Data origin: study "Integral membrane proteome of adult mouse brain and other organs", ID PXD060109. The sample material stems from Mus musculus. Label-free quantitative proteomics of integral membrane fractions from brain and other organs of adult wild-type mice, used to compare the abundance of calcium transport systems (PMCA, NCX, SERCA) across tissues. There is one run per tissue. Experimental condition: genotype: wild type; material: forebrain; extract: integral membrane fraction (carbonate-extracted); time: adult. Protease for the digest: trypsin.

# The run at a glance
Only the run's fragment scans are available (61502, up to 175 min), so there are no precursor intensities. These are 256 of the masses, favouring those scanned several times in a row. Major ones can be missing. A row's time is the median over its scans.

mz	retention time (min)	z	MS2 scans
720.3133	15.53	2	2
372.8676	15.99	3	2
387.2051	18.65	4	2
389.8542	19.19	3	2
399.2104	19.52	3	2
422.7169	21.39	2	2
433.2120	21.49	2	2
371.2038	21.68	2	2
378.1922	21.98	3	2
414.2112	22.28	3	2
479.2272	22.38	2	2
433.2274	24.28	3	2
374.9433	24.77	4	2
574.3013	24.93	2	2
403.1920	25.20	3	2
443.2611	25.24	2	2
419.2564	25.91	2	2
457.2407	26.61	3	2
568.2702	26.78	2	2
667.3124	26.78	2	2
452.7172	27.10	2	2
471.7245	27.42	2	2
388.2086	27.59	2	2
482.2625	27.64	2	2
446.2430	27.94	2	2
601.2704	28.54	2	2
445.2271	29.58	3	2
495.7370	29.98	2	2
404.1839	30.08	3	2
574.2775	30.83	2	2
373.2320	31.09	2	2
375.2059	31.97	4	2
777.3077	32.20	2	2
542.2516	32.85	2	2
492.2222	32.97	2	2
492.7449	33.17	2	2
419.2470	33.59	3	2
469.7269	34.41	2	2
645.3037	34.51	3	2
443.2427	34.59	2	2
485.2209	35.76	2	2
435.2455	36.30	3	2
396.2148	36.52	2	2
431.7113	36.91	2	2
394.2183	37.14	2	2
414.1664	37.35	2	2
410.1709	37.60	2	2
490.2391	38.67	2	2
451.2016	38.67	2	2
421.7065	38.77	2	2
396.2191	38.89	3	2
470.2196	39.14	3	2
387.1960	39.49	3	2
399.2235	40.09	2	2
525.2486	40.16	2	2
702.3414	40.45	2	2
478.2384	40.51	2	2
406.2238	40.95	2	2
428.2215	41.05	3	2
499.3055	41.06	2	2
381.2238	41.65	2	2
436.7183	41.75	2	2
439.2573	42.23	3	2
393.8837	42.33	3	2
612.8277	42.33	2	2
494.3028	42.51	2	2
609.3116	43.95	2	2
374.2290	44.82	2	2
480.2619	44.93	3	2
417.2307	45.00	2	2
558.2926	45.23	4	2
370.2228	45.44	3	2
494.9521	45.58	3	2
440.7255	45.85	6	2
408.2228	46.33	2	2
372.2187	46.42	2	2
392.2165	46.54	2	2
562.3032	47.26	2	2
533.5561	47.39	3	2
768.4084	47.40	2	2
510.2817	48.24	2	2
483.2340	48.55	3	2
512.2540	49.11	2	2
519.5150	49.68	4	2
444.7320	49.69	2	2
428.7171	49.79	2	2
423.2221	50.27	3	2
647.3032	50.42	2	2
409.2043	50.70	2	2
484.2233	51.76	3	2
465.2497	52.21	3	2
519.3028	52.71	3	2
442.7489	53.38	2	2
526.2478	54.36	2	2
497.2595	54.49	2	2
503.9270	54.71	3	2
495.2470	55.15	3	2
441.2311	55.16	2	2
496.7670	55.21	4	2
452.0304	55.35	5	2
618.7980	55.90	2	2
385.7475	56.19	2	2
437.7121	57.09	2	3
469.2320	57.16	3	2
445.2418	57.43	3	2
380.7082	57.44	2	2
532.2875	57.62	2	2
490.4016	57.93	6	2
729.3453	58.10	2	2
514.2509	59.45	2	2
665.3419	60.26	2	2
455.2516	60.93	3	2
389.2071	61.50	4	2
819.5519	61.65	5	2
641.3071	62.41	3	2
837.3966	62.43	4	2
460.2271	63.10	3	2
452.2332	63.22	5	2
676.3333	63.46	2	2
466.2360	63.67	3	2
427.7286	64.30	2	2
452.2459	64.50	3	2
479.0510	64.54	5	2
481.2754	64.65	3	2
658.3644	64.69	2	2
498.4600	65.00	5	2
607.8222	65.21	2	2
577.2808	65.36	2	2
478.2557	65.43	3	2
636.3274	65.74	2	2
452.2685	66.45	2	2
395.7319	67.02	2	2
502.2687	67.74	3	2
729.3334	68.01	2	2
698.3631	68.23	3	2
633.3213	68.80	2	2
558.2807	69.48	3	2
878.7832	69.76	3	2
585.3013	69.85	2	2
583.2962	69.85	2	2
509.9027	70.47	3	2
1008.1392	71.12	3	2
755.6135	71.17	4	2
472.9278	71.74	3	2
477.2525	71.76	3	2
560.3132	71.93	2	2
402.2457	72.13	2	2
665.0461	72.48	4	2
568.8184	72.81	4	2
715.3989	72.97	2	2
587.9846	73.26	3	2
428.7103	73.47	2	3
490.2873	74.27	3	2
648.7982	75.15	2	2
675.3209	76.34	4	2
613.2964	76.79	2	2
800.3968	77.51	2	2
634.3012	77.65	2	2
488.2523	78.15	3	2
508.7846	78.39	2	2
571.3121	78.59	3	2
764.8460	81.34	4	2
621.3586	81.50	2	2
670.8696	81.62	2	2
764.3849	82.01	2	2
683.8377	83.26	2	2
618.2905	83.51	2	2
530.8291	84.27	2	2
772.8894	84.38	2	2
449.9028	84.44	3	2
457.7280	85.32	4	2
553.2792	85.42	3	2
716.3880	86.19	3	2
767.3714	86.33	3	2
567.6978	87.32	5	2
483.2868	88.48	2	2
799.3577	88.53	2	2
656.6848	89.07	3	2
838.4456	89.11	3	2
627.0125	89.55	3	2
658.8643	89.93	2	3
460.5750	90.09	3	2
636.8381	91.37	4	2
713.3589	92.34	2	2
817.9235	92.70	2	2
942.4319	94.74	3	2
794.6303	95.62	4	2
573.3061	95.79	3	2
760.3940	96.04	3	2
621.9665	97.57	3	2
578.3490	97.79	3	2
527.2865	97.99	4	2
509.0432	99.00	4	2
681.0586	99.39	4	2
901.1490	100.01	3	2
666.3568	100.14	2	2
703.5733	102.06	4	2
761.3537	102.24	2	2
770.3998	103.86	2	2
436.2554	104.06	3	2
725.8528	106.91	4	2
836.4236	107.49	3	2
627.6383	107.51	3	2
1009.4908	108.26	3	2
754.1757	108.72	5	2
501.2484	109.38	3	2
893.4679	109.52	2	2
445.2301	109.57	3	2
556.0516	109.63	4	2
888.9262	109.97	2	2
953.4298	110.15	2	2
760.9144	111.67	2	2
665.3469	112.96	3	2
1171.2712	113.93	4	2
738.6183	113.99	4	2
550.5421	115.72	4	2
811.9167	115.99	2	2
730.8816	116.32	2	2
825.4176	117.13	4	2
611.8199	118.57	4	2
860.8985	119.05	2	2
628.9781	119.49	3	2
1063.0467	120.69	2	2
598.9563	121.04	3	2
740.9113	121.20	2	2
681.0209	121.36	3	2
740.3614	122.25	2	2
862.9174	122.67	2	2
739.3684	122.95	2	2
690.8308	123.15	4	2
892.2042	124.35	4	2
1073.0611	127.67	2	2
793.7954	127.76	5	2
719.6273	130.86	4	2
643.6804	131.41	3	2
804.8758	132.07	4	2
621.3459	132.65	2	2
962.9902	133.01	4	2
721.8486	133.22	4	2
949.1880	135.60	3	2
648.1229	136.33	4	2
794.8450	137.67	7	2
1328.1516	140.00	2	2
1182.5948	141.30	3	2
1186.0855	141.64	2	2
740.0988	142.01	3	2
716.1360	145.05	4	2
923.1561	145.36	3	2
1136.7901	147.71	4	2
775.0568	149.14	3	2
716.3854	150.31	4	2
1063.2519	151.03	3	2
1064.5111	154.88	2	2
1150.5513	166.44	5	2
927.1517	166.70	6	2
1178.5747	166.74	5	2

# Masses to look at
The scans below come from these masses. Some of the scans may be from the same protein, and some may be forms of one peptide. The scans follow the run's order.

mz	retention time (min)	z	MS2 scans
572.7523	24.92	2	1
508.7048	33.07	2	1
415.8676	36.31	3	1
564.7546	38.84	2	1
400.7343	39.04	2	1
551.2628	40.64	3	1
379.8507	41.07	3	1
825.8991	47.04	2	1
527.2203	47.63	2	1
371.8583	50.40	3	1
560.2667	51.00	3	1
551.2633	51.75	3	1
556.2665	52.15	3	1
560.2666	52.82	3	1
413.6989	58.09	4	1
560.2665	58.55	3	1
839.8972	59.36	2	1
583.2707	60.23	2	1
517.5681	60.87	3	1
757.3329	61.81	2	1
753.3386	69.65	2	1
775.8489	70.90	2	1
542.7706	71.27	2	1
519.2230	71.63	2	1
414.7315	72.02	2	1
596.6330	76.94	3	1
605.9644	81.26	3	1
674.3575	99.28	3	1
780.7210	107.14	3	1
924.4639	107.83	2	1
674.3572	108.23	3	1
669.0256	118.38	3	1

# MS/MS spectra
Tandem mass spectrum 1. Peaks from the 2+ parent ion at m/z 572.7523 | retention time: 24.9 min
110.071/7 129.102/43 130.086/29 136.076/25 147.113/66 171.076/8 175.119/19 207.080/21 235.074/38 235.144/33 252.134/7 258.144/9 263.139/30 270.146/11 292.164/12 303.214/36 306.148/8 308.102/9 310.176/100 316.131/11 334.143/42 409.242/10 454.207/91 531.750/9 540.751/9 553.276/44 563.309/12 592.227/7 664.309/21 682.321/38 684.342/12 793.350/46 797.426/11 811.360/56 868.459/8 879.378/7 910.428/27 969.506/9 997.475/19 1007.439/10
Ions assigned: y1-H2O (129.102), y1-NH3 (130.086), y1 (147.113), b2-CH4SO (171.076), a2 (207.080), b2 (235.074), b3-CH4SO (270.146), y2 (303.214), a3 (306.148), int(C[+47.9847]R) (308.102), b3-H2O (316.131), b3 (334.143), y3 (454.207), prec-CH4SO 2+ (540.751), y4 (553.276), b5 (592.227), y5-H2O (664.309), y5 (682.321), y6-H2O (793.350), y6 (811.360), y7 (910.428)
Hits:
1. M[+15.9949]SVEEVC[+47.9847]RK (90%)
Source protein: Sodium/potassium-transporting ATPase subunit alpha-3 (Atp1a3, Q6PIC6)

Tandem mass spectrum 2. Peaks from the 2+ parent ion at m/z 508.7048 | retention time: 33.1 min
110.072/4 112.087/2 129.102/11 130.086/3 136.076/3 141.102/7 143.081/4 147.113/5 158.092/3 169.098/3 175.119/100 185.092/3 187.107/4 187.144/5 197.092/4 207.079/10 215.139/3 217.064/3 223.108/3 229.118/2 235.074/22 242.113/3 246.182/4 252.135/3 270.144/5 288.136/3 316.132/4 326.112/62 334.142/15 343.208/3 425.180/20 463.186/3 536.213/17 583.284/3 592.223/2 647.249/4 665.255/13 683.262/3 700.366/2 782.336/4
Relative to scan 1, this peptide measures about 128.10 Da lighter. The peaks in common include that scan's b2, b3 and b5. Shifted by that mass: that scan's y2 to 175.119 (y1 here), y3 to 326.112 (y2 here), y4 to 425.180 (y3 here), y6 to 683.262 (y5 here), y7 to 782.336 (y6 here).
Ions assigned: imm(R-NH3) (112.087), y1-NH3 (158.092), int(SV-H2O) (169.098), y1 (175.119), int(SV) (187.107), a2 (207.079), b2-H2O (217.064), int(VE) (229.118), b2 (235.074), b3-CH4SO (270.144), b3-H2O (316.132), y2 (326.112), b3 (334.142), y3 (425.180), b4 (463.186), y4-H2O (536.213), b5 (592.223), y5-H2O (665.255), y5 (683.262), y6 (782.336)
Hits:
1. M[+15.9949]SVEEVC[+47.9847]R (90%)
Source protein: Sodium/potassium-transporting ATPase subunit alpha-3 (Atp1a3, Q6PIC6)

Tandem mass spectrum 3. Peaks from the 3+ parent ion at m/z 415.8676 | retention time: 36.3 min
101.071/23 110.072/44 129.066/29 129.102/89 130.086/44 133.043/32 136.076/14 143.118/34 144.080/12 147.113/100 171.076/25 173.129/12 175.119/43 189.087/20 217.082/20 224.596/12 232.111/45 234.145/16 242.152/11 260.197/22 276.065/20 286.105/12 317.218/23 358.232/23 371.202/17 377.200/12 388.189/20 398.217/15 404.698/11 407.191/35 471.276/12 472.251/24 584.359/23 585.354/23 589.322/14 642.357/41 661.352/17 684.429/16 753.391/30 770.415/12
Ions assigned: imm(Q) (101.071), imm(H) (110.072), y1-H2O (129.102), y1-NH3 (130.086), imm(C(cam)) (133.043), y1 (147.113), a2 (189.087), b2 (217.082), y2 (234.145), y3 (371.202), y7-NH3 2+ (377.200), y4 (472.251), y6 (642.357), y7-NH3 (753.391), y7 (770.415)
Hits:
1. TDC[+57.0215]VQGLTHSK (99%)
Source protein: Sodium/potassium-transporting ATPase subunit alpha-3 (Atp1a3, Q6PIC6)

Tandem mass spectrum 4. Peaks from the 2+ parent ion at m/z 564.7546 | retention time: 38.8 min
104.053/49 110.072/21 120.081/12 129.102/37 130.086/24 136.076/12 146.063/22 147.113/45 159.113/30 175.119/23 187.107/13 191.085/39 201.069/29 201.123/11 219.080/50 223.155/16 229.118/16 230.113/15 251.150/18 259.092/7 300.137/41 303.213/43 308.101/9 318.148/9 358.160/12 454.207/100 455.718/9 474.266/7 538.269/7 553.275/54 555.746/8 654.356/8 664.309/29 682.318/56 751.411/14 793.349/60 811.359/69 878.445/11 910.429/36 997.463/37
Compared with scan 1, the neutral mass is about 16.00 Da lighter. Recurring here: scan 1's y1, y2, y3, y4, y5, y6 and y7. Shifted by that mass: scan 1's b2 to 219.080, b3 to 318.148.
Ions assigned: imm(M) (104.053), y1-H2O (129.102), y1-NH3 (130.086), y1 (147.113), int(SV-CO) (159.113), int(SV) (187.107), a2 (191.085), b2-H2O (201.069), int(VE-CO) (201.123), b2 (219.080), int(VE) (229.118), int(EE) (259.092), b3-H2O (300.137), y2 (303.213), int(C[+47.9847]R) (308.101), b3 (318.148), int(VEE) (358.160), y3 (454.207), y7 2+ (455.718), y4 (553.275), prec-H2O 2+ (555.746), y5-H2O (664.309), y5 (682.318), y6-H2O (793.349), y6 (811.359), y7 (910.429), y8 (997.463)
Hits:
1. MSVEEVC[+47.9847]RK (90%)
Source protein: Sodium/potassium-transporting ATPase subunit alpha-3 (Atp1a3, Q6PIC6)

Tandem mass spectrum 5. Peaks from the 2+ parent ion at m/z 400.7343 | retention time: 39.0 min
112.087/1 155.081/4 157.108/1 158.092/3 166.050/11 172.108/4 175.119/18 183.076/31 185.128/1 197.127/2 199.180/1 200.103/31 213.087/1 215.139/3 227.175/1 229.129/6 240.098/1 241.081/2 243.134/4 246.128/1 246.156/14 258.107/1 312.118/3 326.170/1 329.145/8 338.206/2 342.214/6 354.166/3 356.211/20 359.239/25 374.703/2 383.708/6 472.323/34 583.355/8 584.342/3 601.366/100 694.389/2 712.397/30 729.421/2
Ions assigned: imm(R-NH3) (112.087), y1-H2O (157.108), y1-NH3 (158.092), a2 (172.108), y1 (175.119), b2-NH3 (183.076), int(LA) (185.128), int(IL-CO) (199.180), b2 (200.103), int(EI-CO) (215.139), int(IL) (227.175), y2-NH3 (229.129), int(QE-H2O) (240.098), int(EI) (243.134), y2 (246.156), int(QE) (258.107), b3-NH3 (312.118), b3 (329.145), y3-NH3 (342.214), y6-H2O 2+ (356.211), y3 (359.239), y4 (472.323), y5-H2O (583.355), y5-NH3 (584.342), y5 (601.366), y6-NH3 (712.397), y6 (729.421)
Hits:
1. AQEILAR (99%)
Source protein: Sodium/potassium-transporting ATPase subunit alpha-3 (Atp1a3, Q6PIC6)

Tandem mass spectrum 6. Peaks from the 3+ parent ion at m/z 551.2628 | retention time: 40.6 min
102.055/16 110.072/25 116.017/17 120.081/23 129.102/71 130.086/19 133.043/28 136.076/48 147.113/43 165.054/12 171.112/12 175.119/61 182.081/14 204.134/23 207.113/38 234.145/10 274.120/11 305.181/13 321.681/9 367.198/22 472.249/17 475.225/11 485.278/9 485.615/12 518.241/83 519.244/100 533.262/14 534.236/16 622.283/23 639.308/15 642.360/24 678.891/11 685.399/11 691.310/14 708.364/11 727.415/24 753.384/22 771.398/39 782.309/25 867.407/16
Against scan 3, this peptide measures about 406.19 Da heavier. Recurring here: scan 3's y1, y2, y4 and y6.
Ions assigned: imm(H) (110.072), y1-H2O (129.102), y1-NH3 (130.086), imm(C(cam)) (133.043), imm(Y) (136.076), y1 (147.113), y2 (234.145), y6 2+ (321.681), y4 (472.249), b5 (622.283), y6 (642.360), y7-H2O (753.384), y7 (771.398), b6 (782.309)
Hits:
1. KYNTDC[+57.0215]VQ[+0.9840]GLTHSK (99%)
Source protein: Sodium/potassium-transporting ATPase subunit alpha-3 (Atp1a3, Q6PIC6)

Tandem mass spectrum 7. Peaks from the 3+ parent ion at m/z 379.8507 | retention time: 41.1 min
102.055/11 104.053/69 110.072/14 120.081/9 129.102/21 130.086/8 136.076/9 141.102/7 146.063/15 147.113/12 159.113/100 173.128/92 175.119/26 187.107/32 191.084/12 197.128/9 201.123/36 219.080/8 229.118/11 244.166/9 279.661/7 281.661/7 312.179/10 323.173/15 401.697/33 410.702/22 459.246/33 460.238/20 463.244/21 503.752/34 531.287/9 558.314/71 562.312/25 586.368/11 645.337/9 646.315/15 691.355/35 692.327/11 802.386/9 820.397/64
Against scan 4, the neutral mass is about 9.04 Da heavier. Shared peaks include scan 4's b2 and y1. Shifted by that mass, divided by the ion's charge: scan 4's y3 to 463.244, y4 to 562.312, y5 to 691.355, y6 to 820.397, y7 2+ to 460.238.
Ions assigned: imm(E) (102.055), imm(M) (104.053), y1-H2O (129.102), y1-NH3 (130.086), y1 (147.113), a2 (191.084), b2 (219.080), y4 2+ (281.661), y6-H2O 2+ (401.697), y6 2+ (410.702), y7 2+ (460.238), y3 (463.244), y8 2+ (503.752), y4 (562.312), y5 (691.355), y6-H2O (802.386), y6 (820.397)
Hits:
1. MSVEEVC[+57.0215]RK (99%)
Source protein: Sodium/potassium-transporting ATPase subunit alpha-3 (Atp1a3, Q6PIC6)

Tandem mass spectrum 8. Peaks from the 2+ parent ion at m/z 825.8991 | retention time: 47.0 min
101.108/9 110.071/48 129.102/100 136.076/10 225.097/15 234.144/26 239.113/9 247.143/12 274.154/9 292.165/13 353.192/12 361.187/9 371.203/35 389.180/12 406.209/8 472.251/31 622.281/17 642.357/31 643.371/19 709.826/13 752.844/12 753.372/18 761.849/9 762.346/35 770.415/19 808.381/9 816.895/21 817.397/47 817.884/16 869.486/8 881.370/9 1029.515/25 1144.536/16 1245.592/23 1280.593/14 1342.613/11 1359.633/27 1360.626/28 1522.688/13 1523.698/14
Against scan 6, this peptide measures about 0.98 Da lighter. The peaks in common include scan 6's b5, y2, y4 and y6. Shifted by that mass: scan 6's y7 to 770.415.
Ions assigned: a1 (101.108), imm(H) (110.071), y1-H2O (129.102), imm(Y) (136.076), int(HS) (225.097), y2 (234.144), int(TH) (239.113), b2-H2O (274.154), b2 (292.165), y3-H2O (353.192), y3 (371.203), b3-NH3 (389.180), b3 (406.209), y4 (472.251), b5 (622.281), y6 (642.357), b13 2+ (752.844), y13 2+ (761.849), y7 (770.415), prec-H2O 2+ (816.895), y8 (869.486), b7 (881.370), y9 (1029.515), y10 (1144.536), y11 (1245.592), b11 (1280.593), y12-NH3 (1342.613), y12 (1359.633), y12 isotope (1360.626), y13 (1522.688), y13 isotope (1523.698)
Hits:
1. KYNTDC[+57.0215]VQGLTHSK (99%)
Source protein: Sodium/potassium-transporting ATPase subunit alpha-3 (Atp1a3, Q6PIC6)

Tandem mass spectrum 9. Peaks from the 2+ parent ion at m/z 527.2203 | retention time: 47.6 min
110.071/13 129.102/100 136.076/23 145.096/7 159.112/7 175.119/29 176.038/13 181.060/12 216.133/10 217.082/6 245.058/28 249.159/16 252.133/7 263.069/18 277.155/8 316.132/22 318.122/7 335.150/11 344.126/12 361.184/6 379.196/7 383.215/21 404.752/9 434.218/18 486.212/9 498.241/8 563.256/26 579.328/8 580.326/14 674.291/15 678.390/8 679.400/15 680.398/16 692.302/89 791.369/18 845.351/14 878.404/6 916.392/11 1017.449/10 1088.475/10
Ions assigned: y1 (175.119), b1 (176.038), b2-H2O (245.058), b2 (263.069), y2-NH3 (318.122), y2 (335.150), b3-H2O (344.126), y3 (434.218), y4 (563.256), y5-H2O (674.291), y5 (692.302), y6 (791.369), y7 (878.404)
Hits:
1. [+27.9949]-M[+15.9949]SVEEVC[+57.0215]R (90%)
Source protein: Sodium/potassium-transporting ATPase subunit alpha-3 (Atp1a3, Q6PIC6)

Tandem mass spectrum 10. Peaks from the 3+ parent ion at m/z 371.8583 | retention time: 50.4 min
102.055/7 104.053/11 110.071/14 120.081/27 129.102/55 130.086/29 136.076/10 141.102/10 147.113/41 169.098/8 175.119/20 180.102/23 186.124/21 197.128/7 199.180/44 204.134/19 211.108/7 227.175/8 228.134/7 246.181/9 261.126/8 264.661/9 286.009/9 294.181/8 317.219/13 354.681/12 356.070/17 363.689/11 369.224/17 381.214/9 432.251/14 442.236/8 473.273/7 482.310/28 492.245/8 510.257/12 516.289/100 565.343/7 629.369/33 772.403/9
Ions assigned: imm(E) (102.055), imm(M) (104.053), imm(F) (120.081), y1-H2O (129.102), y1-NH3 (130.086), y1 (147.113), b4-H2O 2+ (228.134), y2 (294.181), y3 (381.214), b4 (473.273), y4-H2O (492.245), y4 (510.257)
Hits:
1. [+57.0215]-SSKIMESFK (35%)
2. SSK[+57.0215]IMESFK (35%)
Source protein: Sodium/potassium-transporting ATPase subunit alpha-3 (Atp1a3, Q6PIC6) (or a close relative), if the peptide is right

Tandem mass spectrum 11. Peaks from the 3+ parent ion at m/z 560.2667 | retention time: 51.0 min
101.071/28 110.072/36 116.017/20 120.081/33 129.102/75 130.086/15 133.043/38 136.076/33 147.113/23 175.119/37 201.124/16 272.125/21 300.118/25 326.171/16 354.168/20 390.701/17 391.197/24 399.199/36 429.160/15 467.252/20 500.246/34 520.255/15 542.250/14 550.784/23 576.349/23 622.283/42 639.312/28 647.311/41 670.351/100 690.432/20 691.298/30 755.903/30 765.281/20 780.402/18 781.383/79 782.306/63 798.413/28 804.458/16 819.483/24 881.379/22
Compared with scan 8, the neutral mass is about 27.99 Da heavier. Recurring here: scan 8's b5 and b7. Moved by the same mass: that scan's y3 to 399.199, y4 to 500.246, y6 to 670.351, y7 to 798.413.
Ions assigned: imm(Q) (101.071), imm(H) (110.072), y1-H2O (129.102), y1-NH3 (130.086), imm(C(cam)) (133.043), imm(Y) (136.076), y1 (147.113), y7-H2O 2+ (390.701), y7-NH3 2+ (391.197), y3 (399.199), y4 (500.246), y9-H2O 2+ (520.255), b5 (622.283), y6 (670.351), b6-NH3 (765.281), y7-H2O (780.402), y7-NH3 (781.383), b6 (782.306), y7 (798.413), b7 (881.379)
Hits:
1. KYNTDC[+57.0215]VQGLTHS[+27.9949]K (80%)
2. KYNTDC[+57.0215]VQGLTHSK[+27.9949] (5%)
Source protein: Sodium/potassium-transporting ATPase subunit alpha-3 (Atp1a3, Q6PIC6)

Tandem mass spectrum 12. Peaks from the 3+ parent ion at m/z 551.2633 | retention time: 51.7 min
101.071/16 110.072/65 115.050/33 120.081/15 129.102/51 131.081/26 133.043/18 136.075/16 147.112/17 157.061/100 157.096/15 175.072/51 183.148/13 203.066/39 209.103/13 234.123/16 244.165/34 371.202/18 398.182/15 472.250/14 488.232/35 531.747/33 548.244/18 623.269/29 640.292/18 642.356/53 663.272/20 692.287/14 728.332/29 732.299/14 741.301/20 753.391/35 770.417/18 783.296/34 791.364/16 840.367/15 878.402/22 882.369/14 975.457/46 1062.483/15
The same precursor as scan 6, but 11 min later. A modification may sit on another residue here, which would move the fragments between the two sites. The peaks in common include that scan's y1, y4 and y6.
Ions assigned: imm(Q) (101.071), imm(H) (110.072), y1-H2O (129.102), imm(C(cam)) (133.043), imm(Y) (136.075), y1 (147.112), y3 (371.202), y4 (472.250), b5 (623.269), y6 (642.356), y7-NH3 (753.391), y7 (770.417), b6 (783.296), b7 (882.369)
Hits:
1. KYN[+0.9840]TDC[+57.0215]VQGLTHSK (90%)
Source protein: Sodium/potassium-transporting ATPase subunit alpha-3 (Atp1a3, Q6PIC6)

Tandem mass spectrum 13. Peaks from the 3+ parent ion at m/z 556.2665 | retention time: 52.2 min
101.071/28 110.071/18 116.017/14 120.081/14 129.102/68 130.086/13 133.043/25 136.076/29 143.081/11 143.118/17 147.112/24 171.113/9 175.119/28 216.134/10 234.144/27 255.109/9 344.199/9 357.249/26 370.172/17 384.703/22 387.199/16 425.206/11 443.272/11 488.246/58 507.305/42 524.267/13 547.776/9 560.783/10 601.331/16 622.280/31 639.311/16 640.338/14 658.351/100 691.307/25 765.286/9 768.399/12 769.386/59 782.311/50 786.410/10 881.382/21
Relative to scan 8, this peptide measures about 15.99 Da heavier. Recurring here: that scan's b5, b7 and y2. Shifted by that mass: that scan's y3 to 387.199, y4 to 488.246, y6 to 658.351, y7 to 786.410.
Ions assigned: imm(Q) (101.071), imm(H) (110.071), y1-H2O (129.102), y1-NH3 (130.086), imm(C(cam)) (133.043), imm(Y) (136.076), int(GL-CO) (143.118), y1 (147.112), int(GL) (171.113), y2-H2O (216.134), y2 (234.144), int(TH[+15.9949]) (255.109), y3-NH3 (370.172), y7-H2O 2+ (384.703), y3 (387.199), y4 (488.246), y5 (601.331), b5 (622.280), y6-H2O (640.338), y6 (658.351), b6-NH3 (765.286), y7-H2O (768.399), y7-NH3 (769.386), b6 (782.311), y7 (786.410), b7 (881.382)
Hits:
1. KYNTDC[+57.0215]VQGLTH[+15.9949]SK (90%)
Source protein: Sodium/potassium-transporting ATPase subunit alpha-3 (Atp1a3, Q6PIC6)

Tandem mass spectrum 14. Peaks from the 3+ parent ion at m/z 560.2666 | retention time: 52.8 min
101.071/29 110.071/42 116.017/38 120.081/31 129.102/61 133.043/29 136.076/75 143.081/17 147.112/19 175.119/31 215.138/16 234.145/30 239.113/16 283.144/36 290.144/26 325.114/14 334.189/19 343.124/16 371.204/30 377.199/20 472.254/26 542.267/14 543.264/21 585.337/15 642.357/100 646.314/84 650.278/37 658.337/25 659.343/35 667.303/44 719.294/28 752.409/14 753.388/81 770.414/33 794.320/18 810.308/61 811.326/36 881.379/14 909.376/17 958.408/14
Compared with scan 8, this peptide measures about 27.99 Da heavier. Recurring here: scan 8's y2, y3, y4, y6 and y7. Moved by the same mass: that scan's b5 to 650.278, b7 to 909.376.
Ions assigned: imm(Q) (101.071), imm(H) (110.071), y1-H2O (129.102), imm(C(cam)) (133.043), imm(Y) (136.076), y1 (147.112), int(LT) (215.138), y2 (234.145), int(TH) (239.113), y3 (371.204), y7-NH3 2+ (377.199), y4 (472.254), y5 (585.337), y6 (642.357), b5 (650.278), y7-H2O (752.409), y7-NH3 (753.388), y7 (770.414), b6 (810.308), a7 (881.379), b7 (909.376)
Hits:
1. KYNT[+27.9949]DC[+57.0215]VQGLTHSK (50%)
2. [+27.9949]-KYNTDC[+57.0215]VQGLTHSK (35%)
Source protein: Sodium/potassium-transporting ATPase subunit alpha-3 (Atp1a3, Q6PIC6)

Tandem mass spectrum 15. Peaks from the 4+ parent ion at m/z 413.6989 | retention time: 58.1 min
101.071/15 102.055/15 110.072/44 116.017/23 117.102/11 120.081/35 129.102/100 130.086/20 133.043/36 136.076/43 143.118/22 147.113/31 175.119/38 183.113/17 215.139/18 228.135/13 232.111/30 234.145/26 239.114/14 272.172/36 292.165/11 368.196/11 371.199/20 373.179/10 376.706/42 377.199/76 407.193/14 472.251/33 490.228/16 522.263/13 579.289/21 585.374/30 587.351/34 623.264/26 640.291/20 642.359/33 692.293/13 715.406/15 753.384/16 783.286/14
Same neutral mass as scan 6, at another charge, but 17 min later. A modification may sit on another residue here, which would move the fragments between the two sites. Shared peaks include that scan's y1, y2, y4 and y6.
Ions assigned: imm(Q) (101.071), imm(H) (110.072), y1-H2O (129.102), y1-NH3 (130.086), imm(C(cam)) (133.043), imm(Y) (136.076), y1 (147.113), int(LT) (215.139), int(VQ) (228.135), y2 (234.145), int(TH) (239.114), b2 (292.165), y3 (371.199), y7-H2O 2+ (376.706), y7-NH3 2+ (377.199), b3 (407.193), y4 (472.251), b4-H2O (490.228), b5 (623.264), y6 (642.359), y7-NH3 (753.384), b6 (783.286)
Hits:
1. KYN[+0.9840]TDC[+57.0215]VQGLTHSK (98%)
Source protein: Sodium/potassium-transporting ATPase subunit alpha-3 (Atp1a3, Q6PIC6)

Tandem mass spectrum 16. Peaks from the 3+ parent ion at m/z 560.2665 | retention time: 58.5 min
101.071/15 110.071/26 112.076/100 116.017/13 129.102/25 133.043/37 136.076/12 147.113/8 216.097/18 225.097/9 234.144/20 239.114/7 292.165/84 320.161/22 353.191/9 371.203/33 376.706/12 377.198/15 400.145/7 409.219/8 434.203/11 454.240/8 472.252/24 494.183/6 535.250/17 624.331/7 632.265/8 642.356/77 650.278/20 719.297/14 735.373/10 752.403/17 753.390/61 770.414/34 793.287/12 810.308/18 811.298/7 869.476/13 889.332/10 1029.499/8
Ions assigned: nothing assigned
Hits: none found

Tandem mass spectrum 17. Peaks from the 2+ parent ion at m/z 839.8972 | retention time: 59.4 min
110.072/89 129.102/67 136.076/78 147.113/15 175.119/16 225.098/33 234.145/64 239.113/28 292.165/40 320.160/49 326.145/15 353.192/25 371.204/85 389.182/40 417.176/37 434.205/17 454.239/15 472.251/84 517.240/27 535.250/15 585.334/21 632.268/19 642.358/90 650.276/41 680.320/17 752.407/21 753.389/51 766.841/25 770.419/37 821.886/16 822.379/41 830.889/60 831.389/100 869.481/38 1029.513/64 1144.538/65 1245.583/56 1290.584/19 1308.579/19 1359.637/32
Compared with scan 8, this peptide measures about 28.00 Da heavier. Recurring here: scan 8's y4, y6, y7, y8, y9, y10, y11 and y12. Moved by the same mass, divided by the ion's charge: that scan's b2 to 320.160, b3 to 434.205, b5 to 650.276, b11 to 1308.579, b13 2+ to 766.841.
Ions assigned: imm(H) (110.072), a1 (129.102), imm(Y) (136.076), y1 (147.113), int(HS) (225.098), y2 (234.145), int(TH) (239.113), a2 (292.165), b2 (320.160), int(THS) (326.145), y3-H2O (353.192), y3 (371.204), b3-NH3 (417.176), b3 (434.205), y4-H2O (454.239), y4 (472.251), b4-H2O (517.240), b4 (535.250), y5 (585.334), b5-H2O (632.268), y6 (642.358), b5 (650.276), y12 2+ (680.320), y7-H2O (752.407), y7-NH3 (753.389), b13 2+ (766.841), y7 (770.419), prec-H2O 2+ (830.889), prec-NH3 2+ (831.389), y8 (869.481), y9 (1029.513), y10 (1144.538), y11 (1245.583), b11-H2O (1290.584), b11 (1308.579), y12 (1359.637)
Hits:
1. [+27.9949]-KYNTDC[+57.0215]VQGLTHSK (75%)
2. K[+27.9949]YNTDC[+57.0215]VQGLTHSK (10%)
Source protein: Sodium/potassium-transporting ATPase subunit alpha-3 (Atp1a3, Q6PIC6)

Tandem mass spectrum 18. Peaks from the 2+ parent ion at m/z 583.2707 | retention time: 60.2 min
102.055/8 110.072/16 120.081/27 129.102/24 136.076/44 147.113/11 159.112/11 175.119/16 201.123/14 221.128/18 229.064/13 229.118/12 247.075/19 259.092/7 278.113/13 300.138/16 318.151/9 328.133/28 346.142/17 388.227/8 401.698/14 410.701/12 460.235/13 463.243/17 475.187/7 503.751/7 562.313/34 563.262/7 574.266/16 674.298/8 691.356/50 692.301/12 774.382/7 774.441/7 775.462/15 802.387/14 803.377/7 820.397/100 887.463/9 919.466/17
Relative to scan 7, this peptide measures about 28.00 Da heavier. Recurring here: that scan's y1, y3, y4, y5, y6, y6 2+, y7 2+ and y8 2+. Moved by the same mass: that scan's b2 to 247.075.
Ions assigned: imm(E) (102.055), y1-H2O (129.102), y1 (147.113), int(VE-CO) (201.123), b2-H2O (229.064), int(VE) (229.118), b2 (247.075), int(EE) (259.092), a3 (318.151), b3-H2O (328.133), b3 (346.142), y6-H2O 2+ (401.698), y6 2+ (410.701), y7 2+ (460.235), y3 (463.243), b4 (475.187), y8 2+ (503.751), y4 (562.313), prec-H2O 2+ (574.266), y5 (691.356), y6-H2O (802.387), y6-NH3 (803.377), y6 (820.397), y7 (919.466)
Hits:
1. [+27.9949]-MSVEEVC[+57.0215]RK (90%)
Source protein: Sodium/potassium-transporting ATPase subunit alpha-3 (Atp1a3, Q6PIC6)

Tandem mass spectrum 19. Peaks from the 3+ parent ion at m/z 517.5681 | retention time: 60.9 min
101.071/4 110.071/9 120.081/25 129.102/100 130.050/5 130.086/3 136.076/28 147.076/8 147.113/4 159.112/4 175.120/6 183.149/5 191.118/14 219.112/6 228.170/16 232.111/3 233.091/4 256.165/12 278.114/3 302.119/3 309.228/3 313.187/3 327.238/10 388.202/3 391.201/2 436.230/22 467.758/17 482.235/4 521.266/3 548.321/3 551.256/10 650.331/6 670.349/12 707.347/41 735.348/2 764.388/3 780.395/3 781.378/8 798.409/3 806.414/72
Ions assigned: imm(Q) (101.071), imm(H) (110.071), y1-H2O (129.102), y1-NH3 (130.086), imm(Y) (136.076), y1 (147.113), b2 (278.114), y7-NH3 2+ (391.201), y4-H2O (482.235), y6 (670.349), y7-H2O (780.395), y7-NH3 (781.378), y7 (798.409)
Hits:
1. YNTDC[+57.0215]VQGLTHS[+27.9949]K (25%)
2. YNTDC[+57.0215]VQGLT[+27.9949]HSK (15%)
Source protein: Sodium/potassium-transporting ATPase subunit alpha-3 (Atp1a3, Q6PIC6), if the peptide is right

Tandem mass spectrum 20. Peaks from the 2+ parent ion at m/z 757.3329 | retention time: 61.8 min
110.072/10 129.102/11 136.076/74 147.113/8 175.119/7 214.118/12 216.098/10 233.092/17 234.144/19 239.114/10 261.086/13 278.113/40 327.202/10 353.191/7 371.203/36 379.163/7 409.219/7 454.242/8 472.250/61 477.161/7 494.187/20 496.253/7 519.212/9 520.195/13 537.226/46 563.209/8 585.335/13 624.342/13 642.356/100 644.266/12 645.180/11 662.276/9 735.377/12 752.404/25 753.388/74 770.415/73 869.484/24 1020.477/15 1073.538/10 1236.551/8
Relative to scan 8, this peptide measures about 137.13 Da lighter. The peaks in common include that scan's y2, y3, y4, y6, y7 and y8.
Ions assigned: imm(H) (110.072), y1-H2O (129.102), imm(Y) (136.076), y1 (147.113), int(NT) (216.098), y2 (234.144), int(TH) (239.114), b2-NH3 (261.086), b2 (278.113), y3-H2O (353.191), y3 (371.203), b3 (379.163), int(GLTH) (409.219), y4-H2O (454.242), y4 (472.250), b4-NH3 (477.161), b4 (494.187), y5 (585.335), y6-H2O (624.342), y6 (642.356), b5 (645.180), y7-H2O (752.404), y7-NH3 (753.388), y7 (770.415), y8 (869.484), y9 (1020.477), y11 (1236.551)
Hits:
1. YNTDC[+47.9847]VQGLTHSK (90%)
Source protein: Sodium/potassium-transporting ATPase subunit alpha-3 (Atp1a3, Q6PIC6)

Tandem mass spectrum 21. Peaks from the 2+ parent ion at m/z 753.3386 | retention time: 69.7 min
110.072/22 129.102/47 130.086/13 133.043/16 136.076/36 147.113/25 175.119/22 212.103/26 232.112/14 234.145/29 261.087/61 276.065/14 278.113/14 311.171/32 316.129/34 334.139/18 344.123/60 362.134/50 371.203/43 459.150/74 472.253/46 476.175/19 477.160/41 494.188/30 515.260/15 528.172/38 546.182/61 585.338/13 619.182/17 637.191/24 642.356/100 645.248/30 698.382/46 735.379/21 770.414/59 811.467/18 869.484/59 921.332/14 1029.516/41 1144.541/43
Relative to scan 20, this peptide measures about 7.99 Da lighter. The peaks in common include scan 20's y1, y2, y3, y4, y5, y6, y7 and y8. Moved by the same mass: that scan's b5 to 637.191.
Ions assigned: imm(H) (110.072), y1-H2O (129.102), y1-NH3 (130.086), imm(C(cam)) (133.043), imm(Y) (136.076), y1 (147.113), y2 (234.145), b2 (261.087), int(DC[+57.0215]) (276.065), a3 (334.139), b3-H2O (344.123), b3 (362.134), y3 (371.203), b4-H2O (459.150), y4 (472.253), b4 (477.160), y9 2+ (515.260), y5 (585.338), b5-H2O (619.182), b5 (637.191), y6 (642.356), y7 (770.414), y8 (869.484), b8 (921.332), y9 (1029.516), y10 (1144.541)
Hits:
1. YN[-17.0265]TDC[+57.0215]VQGLTHSK (65%)
Source protein: Sodium/potassium-transporting ATPase subunit alpha-3 (Atp1a3, Q6PIC6), if the peptide is right

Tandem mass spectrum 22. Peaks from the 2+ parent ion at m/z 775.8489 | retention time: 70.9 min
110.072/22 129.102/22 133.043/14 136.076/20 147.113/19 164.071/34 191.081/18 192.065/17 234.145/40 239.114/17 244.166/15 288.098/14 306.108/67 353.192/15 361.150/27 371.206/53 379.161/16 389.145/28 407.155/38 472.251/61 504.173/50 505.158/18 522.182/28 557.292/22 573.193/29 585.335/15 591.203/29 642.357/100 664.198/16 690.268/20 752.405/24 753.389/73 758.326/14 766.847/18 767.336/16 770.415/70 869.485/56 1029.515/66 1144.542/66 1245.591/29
Relative to scan 20, this peptide measures about 37.03 Da heavier. Recurring here: that scan's y1, y2, y3, y4, y5, y6, y7 and y8.
Ions assigned: imm(H) (110.072), y1-H2O (129.102), imm(C(cam)) (133.043), imm(Y) (136.076), y1 (147.113), a1 (164.071), b1 (192.065), y2 (234.145), int(TH) (239.114), b2-H2O (288.098), b2 (306.108), y3-H2O (353.192), y3 (371.206), a3 (379.161), b3-H2O (389.145), b3 (407.155), y4 (472.251), b4-H2O (504.173), b4-NH3 (505.158), b4 (522.182), y5 (585.335), y6 (642.357), b5-H2O (664.198), y7-H2O (752.405), y7-NH3 (753.389), prec-H2O 2+ (766.847), prec-NH3 2+ (767.336), y7 (770.415), y8 (869.485), y9 (1029.515), y10 (1144.542), y11 (1245.591)
Hits:
1. [+27.9949]-YNTDC[+57.0215]VQGLTHSK (90%)
Source protein: Sodium/potassium-transporting ATPase subunit alpha-3 (Atp1a3, Q6PIC6)

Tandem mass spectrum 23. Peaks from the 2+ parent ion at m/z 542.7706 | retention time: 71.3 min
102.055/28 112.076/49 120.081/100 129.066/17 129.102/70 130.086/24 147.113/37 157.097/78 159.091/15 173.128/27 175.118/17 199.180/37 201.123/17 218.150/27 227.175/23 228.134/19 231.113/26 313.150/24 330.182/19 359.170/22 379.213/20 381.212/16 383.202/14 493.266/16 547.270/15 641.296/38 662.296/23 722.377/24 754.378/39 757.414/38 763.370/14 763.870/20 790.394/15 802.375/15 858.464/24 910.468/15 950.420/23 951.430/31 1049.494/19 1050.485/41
Ions assigned: imm(E) (102.055), imm(F) (120.081), y1-H2O (129.102), y1-NH3 (130.086), y1 (147.113), b3-H2O (313.150), y3 (381.212), y5 (641.296), y6 (754.378), y7 (910.468)
Hits:
1. SSK[+27.9949]IMESFK (80%)
2. [+27.9949]-SSKIMESFK (5%)
Source protein: Sodium/potassium-transporting ATPase subunit alpha-3 (Atp1a3, Q6PIC6) (or a close relative)

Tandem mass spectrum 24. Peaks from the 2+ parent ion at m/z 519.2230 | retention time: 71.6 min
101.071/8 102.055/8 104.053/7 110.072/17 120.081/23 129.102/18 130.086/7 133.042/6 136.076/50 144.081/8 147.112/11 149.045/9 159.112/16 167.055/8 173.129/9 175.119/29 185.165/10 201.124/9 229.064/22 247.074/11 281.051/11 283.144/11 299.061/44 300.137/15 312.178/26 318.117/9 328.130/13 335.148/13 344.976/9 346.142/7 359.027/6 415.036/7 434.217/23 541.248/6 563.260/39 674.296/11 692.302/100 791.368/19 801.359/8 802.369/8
Relative to scan 9, the neutral mass is about 15.99 Da lighter. Recurring here: that scan's y1, y2, y3, y4, y5 and y6. Moved by the same mass: that scan's b2 to 247.074.
Ions assigned: imm(E) (102.055), imm(M) (104.053), imm(C(cam)) (133.042), y1 (175.119), b2-H2O (229.064), b2 (247.074), b3-H2O (328.130), y2 (335.148), b3 (346.142), y3 (434.217), y4 (563.260), y5-H2O (674.296), y5 (692.302), y6 (791.368)
Hits:
1. [+27.9949]-MSVEEVC[+57.0215]R (80%)
2. MS[+27.9949]VEEVC[+57.0215]R (10%)
Source protein: Sodium/potassium-transporting ATPase subunit alpha-3 (Atp1a3, Q6PIC6)

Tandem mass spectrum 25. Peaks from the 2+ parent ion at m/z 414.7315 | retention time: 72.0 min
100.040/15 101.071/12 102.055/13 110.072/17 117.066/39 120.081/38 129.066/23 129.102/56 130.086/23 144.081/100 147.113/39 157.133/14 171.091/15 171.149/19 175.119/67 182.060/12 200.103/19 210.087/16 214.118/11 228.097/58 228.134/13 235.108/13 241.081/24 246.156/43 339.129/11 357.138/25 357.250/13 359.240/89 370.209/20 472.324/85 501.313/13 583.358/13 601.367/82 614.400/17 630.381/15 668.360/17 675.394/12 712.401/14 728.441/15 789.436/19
Against scan 5, the neutral mass is about 27.99 Da heavier. Shared peaks include that scan's y1, y2, y3, y4 and y5. Shifted by that mass: that scan's b2 to 228.097, b3 to 357.138.
Ions assigned: b1 (100.040), imm(Q) (101.071), imm(E) (102.055), y1 (175.119), a2 (200.103), b2-H2O (210.087), b2 (228.097), y2 (246.156), b3-H2O (339.129), b3 (357.138), y3 (359.240), y4 (472.324), y5-H2O (583.358), y5 (601.367), y6-NH3 (712.401)
Hits:
1. [+27.9949]-AQEILAR (85%)
Source protein: Sodium/potassium-transporting ATPase subunit alpha-3 (Atp1a3, Q6PIC6)

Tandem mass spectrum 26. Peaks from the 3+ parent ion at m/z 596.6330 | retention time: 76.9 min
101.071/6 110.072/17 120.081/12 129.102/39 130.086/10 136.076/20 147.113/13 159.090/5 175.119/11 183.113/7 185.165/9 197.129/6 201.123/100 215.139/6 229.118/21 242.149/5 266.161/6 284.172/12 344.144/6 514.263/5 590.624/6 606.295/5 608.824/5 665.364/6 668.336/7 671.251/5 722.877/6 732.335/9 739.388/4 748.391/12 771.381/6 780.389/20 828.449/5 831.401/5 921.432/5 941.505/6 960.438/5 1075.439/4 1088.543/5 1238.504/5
Ions assigned: imm(H) (110.072), y1-H2O (129.102), y1-NH3 (130.086), y1 (147.113), a2 (201.123), b2 (229.118), y2-H2O (266.161), y2 (284.172), b3 (344.144), y4 (514.263), prec-H2O 3+ (590.624), y10 2+ (608.824), y11 2+ (665.364), y6-CH4SO (668.336), y12 2+ (722.877), y6 (732.335), y13-CH4SO 2+ (748.391), y13-H2O 2+ (771.381), y13 2+ (780.389), b7 (828.449), y7 (831.401), y8 (960.438), y9 (1088.543)
Hits:
1. DLDDLKKEVAM[+15.9949]TEHK (99%)
Source protein: Sodium/potassium-transporting ATPase subunit alpha-3 (Atp1a3, Q6PIC6)

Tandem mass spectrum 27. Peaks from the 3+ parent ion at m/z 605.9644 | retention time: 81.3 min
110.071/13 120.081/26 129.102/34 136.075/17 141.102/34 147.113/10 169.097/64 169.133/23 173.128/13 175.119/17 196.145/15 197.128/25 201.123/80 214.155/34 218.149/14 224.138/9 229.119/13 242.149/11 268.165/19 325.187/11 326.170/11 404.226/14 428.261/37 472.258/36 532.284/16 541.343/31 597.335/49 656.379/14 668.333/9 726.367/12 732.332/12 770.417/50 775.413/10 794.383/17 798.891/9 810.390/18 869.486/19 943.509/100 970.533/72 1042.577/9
Ions assigned: imm(H) (110.071), y1-H2O (129.102), y1 (147.113), a2 (201.123), b2 (229.119), y6-CH4SO (668.333), y6 (732.332), y13 2+ (794.383)
Hits:
1. DLDDLKK[+27.9949]EVAM[+15.9949]TEHK (15%)
2. DLDDLK[+27.9949]KEVAM[+15.9949]TEHK (15%)
Source protein: Sodium/potassium-transporting ATPase subunit alpha-3 (Atp1a3, Q6PIC6), if the peptide is right

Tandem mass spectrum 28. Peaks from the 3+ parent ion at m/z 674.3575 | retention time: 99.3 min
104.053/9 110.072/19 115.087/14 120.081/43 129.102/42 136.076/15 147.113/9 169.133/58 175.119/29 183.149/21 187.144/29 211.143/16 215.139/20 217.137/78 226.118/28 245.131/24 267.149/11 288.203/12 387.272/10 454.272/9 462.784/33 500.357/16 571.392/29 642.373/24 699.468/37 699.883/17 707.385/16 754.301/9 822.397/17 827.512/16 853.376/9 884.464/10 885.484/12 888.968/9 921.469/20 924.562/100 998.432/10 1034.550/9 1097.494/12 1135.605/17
Ions assigned: imm(M) (104.053), imm(F) (120.081), y1 (175.119), a2 (217.137), int(PQ) (226.118), b2 (245.131), y2 (288.203), y3 (387.272), y8-NH3 2+ (454.272), y8 2+ (462.784), y4 (500.357), y5 (571.392), y7 (827.512), y15 2+ (888.968), y8 (924.562), b8 (998.432), b9 (1097.494)
Hits:
1. IMESFKN[+0.9840]M[+15.9949]VPQQALVIR (98%)
Source protein: Sodium/potassium-transporting ATPase subunit alpha-3 (Atp1a3, Q6PIC6) (or a close relative)

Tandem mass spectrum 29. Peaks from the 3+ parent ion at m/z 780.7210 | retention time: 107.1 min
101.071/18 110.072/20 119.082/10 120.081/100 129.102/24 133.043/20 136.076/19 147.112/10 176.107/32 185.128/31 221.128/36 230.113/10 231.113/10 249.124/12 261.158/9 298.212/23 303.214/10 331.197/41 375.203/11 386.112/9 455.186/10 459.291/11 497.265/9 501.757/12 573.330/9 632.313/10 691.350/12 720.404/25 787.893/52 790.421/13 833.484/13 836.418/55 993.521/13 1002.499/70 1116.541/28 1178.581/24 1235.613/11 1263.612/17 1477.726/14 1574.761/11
Ions assigned: imm(F) (120.081), imm(C(cam)) (133.043), b5 (455.186), y12 2+ (787.893), y13 2+ (836.418), y8 (1178.581), y11 (1477.726), b15 (1574.761)
Hits:
1. DGPNALTPPPTTPEWVK[+57.0215]FC[+57.0215]R (20%)
2. DGPNALTPPPTTPE[+57.0215]WVKFC[+57.0215]R (15%)
Source protein: Sodium/potassium-transporting ATPase subunit alpha-3 (Atp1a3, Q6PIC6) (or a close relative), if the peptide is right

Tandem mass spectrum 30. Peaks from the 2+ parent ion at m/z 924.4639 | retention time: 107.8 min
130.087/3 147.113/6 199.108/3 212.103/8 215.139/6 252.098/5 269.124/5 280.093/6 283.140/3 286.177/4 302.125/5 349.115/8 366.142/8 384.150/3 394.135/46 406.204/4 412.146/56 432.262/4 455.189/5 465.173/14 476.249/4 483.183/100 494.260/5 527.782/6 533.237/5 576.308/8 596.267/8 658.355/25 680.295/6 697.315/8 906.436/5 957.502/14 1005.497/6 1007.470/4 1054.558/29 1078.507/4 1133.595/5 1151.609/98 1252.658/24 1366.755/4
Ions assigned: y1-NH3 (130.087), y1 (147.113), int(TP) (199.108), int(PN) (212.103), int(LT) (215.139), int(GPN) (269.124), b3-H2O (280.093), int(PNA) (283.140), int(ALT) (286.177), a4 (384.150), b4-H2O (394.135), b4 (412.146), y3 (432.262), a5 (455.189), b5-H2O (465.173), b5 (483.183), int(PPPTT) (494.260), y9 2+ (527.782), y10 2+ (576.308), b6 (596.267), y5 (658.355), b7 (697.315), y8 (957.502), y9 (1054.558), y10-H2O (1133.595), y10 (1151.609), y11 (1252.658)
Hits:
1. [+27.9949]-DGPNALTPPPTTPEWVK (85%)
Source protein: Sodium/potassium-transporting ATPase subunit alpha-3 (Atp1a3, Q6PIC6) (or a close relative)

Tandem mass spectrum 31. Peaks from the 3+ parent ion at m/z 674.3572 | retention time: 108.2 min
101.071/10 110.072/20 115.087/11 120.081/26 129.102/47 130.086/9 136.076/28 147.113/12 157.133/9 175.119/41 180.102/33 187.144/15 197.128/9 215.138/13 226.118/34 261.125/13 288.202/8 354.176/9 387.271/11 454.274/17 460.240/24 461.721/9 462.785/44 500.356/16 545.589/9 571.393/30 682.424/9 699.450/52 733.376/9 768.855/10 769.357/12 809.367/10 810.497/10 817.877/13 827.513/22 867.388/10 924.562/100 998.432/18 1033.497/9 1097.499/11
Same precursor as scan 28, but 9 min later. A modification may sit on another residue here, which would move the fragments between the two sites. The peaks in common include that scan's y1, y2, y3, y4, y5, y7, y8 and y8 2+.
Ions assigned: imm(Q) (101.071), imm(F) (120.081), y1 (175.119), b2-CH4SO (197.128), int(PQ) (226.118), b2 (261.125), y2 (288.202), int(PQQ) (354.176), y3 (387.271), y8-NH3 2+ (454.274), y8 2+ (462.785), y4 (500.356), y5 (571.393), y6-NH3 (682.424), y6 (699.450), y7 (827.513), b7 (867.388), y8 (924.562), b8 (998.432), b9-CH4SO (1033.497), b9 (1097.499)
Hits:
1. IM[+15.9949]ESFKN[+0.9840]MVPQQALVIR (90%)
Source protein: Sodium/potassium-transporting ATPase subunit alpha-3 (Atp1a3, Q6PIC6) (or a close relative)

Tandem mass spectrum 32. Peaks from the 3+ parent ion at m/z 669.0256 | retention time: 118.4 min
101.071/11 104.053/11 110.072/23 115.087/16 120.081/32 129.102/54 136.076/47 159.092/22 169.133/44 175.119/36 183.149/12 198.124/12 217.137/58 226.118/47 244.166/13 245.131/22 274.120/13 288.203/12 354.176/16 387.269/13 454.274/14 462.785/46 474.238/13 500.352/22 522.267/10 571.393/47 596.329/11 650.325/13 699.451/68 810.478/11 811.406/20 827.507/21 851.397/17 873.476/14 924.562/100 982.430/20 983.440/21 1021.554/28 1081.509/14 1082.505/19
Compared with scan 31, this peptide measures about 15.99 Da lighter. Recurring here: that scan's y2, y3, y4, y5, y6, y7, y8 and y8 2+. Moved by the same mass: that scan's b2 to 245.131, b7 to 851.397, b8 to 982.430, b9 to 1081.509.
Ions assigned: imm(Q) (101.071), imm(M) (104.053), imm(F) (120.081), y1 (175.119), int(PQ-CO) (198.124), a2 (217.137), int(PQ) (226.118), b2 (245.131), y2 (288.203), int(PQQ) (354.176), y3 (387.269), y8-NH3 2+ (454.274), y8 2+ (462.785), int(KN[+0.9840]MV) (474.238), y4 (500.352), y5 (571.393), y6 (699.451), y7-NH3 (810.478), y7 (827.507), b7 (851.397), y8 (924.562), b8 (982.430), b8 isotope (983.440), b9 (1081.509)
Hits:
1. IMESFKN[+0.9840]MVPQQALVIR (95%)
Source protein: Sodium/potassium-transporting ATPase subunit alpha-3 (Atp1a3, Q6PIC6) (or a close relative)

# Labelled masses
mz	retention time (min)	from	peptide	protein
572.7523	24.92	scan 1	M[+15.9949]SVEEVC[+47.9847]RK	Atp1a3
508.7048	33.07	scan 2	M[+15.9949]SVEEVC[+47.9847]R	Atp1a3
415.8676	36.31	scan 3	TDC[+57.0215]VQGLTHSK	Atp1a3
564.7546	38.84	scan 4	MSVEEVC[+47.9847]RK	Atp1a3
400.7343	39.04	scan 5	AQEILAR	Atp1a3
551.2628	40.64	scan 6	KYNTDC[+57.0215]VQ[+0.9840]GLTHSK	Atp1a3
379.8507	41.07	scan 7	MSVEEVC[+57.0215]RK	Atp1a3
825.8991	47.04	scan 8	KYNTDC[+57.0215]VQGLTHSK	Atp1a3
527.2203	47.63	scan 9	[+27.9949]-M[+15.9949]SVEEVC[+57.0215]R	Atp1a3
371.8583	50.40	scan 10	[+57.0215]-SSKIMESFK (only a guess)	Atp1a3 (or a close relative), if the peptide is right
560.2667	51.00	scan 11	KYNTDC[+57.0215]VQGLTHS[+27.9949]K (site uncertain)	Atp1a3
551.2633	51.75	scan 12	KYN[+0.9840]TDC[+57.0215]VQGLTHSK	Atp1a3
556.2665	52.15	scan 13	KYNTDC[+57.0215]VQGLTH[+15.9949]SK	Atp1a3
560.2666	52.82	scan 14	KYNT[+27.9949]DC[+57.0215]VQGLTHSK (site uncertain)	Atp1a3
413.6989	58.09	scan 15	KYN[+0.9840]TDC[+57.0215]VQGLTHSK	Atp1a3
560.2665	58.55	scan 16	unknown	-
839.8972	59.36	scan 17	[+27.9949]-KYNTDC[+57.0215]VQGLTHSK (site uncertain)	Atp1a3
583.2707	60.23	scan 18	[+27.9949]-MSVEEVC[+57.0215]RK	Atp1a3
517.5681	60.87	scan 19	YNTDC[+57.0215]VQGLTHS[+27.9949]K (only a guess)	Atp1a3, if the peptide is right
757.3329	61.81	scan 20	YNTDC[+47.9847]VQGLTHSK	Atp1a3
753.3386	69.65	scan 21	YN[-17.0265]TDC[+57.0215]VQGLTHSK (uncertain)	Atp1a3, if the peptide is right
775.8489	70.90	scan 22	[+27.9949]-YNTDC[+57.0215]VQGLTHSK	Atp1a3
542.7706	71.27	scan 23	SSK[+27.9949]IMESFK (site uncertain)	Atp1a3 (or a close relative)
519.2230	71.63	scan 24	[+27.9949]-MSVEEVC[+57.0215]R (site uncertain)	Atp1a3
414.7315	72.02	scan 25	[+27.9949]-AQEILAR	Atp1a3
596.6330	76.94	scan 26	DLDDLKKEVAM[+15.9949]TEHK	Atp1a3
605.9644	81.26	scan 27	DLDDLKK[+27.9949]EVAM[+15.9949]TEHK (only a guess)	Atp1a3, if the peptide is right
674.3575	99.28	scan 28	IMESFKN[+0.9840]M[+15.9949]VPQQALVIR	Atp1a3 (or a close relative)
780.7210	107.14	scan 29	DGPNALTPPPTTPEWVK[+57.0215]FC[+57.0215]R (only a guess)	Atp1a3 (or a close relative), if the peptide is right
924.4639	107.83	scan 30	[+27.9949]-DGPNALTPPPTTPEWVK	Atp1a3 (or a close relative)
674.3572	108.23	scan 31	IM[+15.9949]ESFKN[+0.9840]MVPQQALVIR	Atp1a3 (or a close relative)
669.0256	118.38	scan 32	IMESFKN[+0.9840]MVPQQALVIR	Atp1a3 (or a close relative)

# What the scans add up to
- Scans 1, 2, 3, 4, 5, 6, 7, 8, 9, 11, 12, 13, 14, 15, 17, 18, 20, 22, 23, 24, 25, 26, 28, 30, 31 and 32: 10 peptides of Sodium/potassium-transporting ATPase subunit alpha-3 (Atp1a3, Q6PIC6). These scans cover residues 21-81 and 144-163 of its 1013 residues. 3 of the peptides could also come from a close relative. Scans 10, 19, 21, 27 and 29 may belong here too.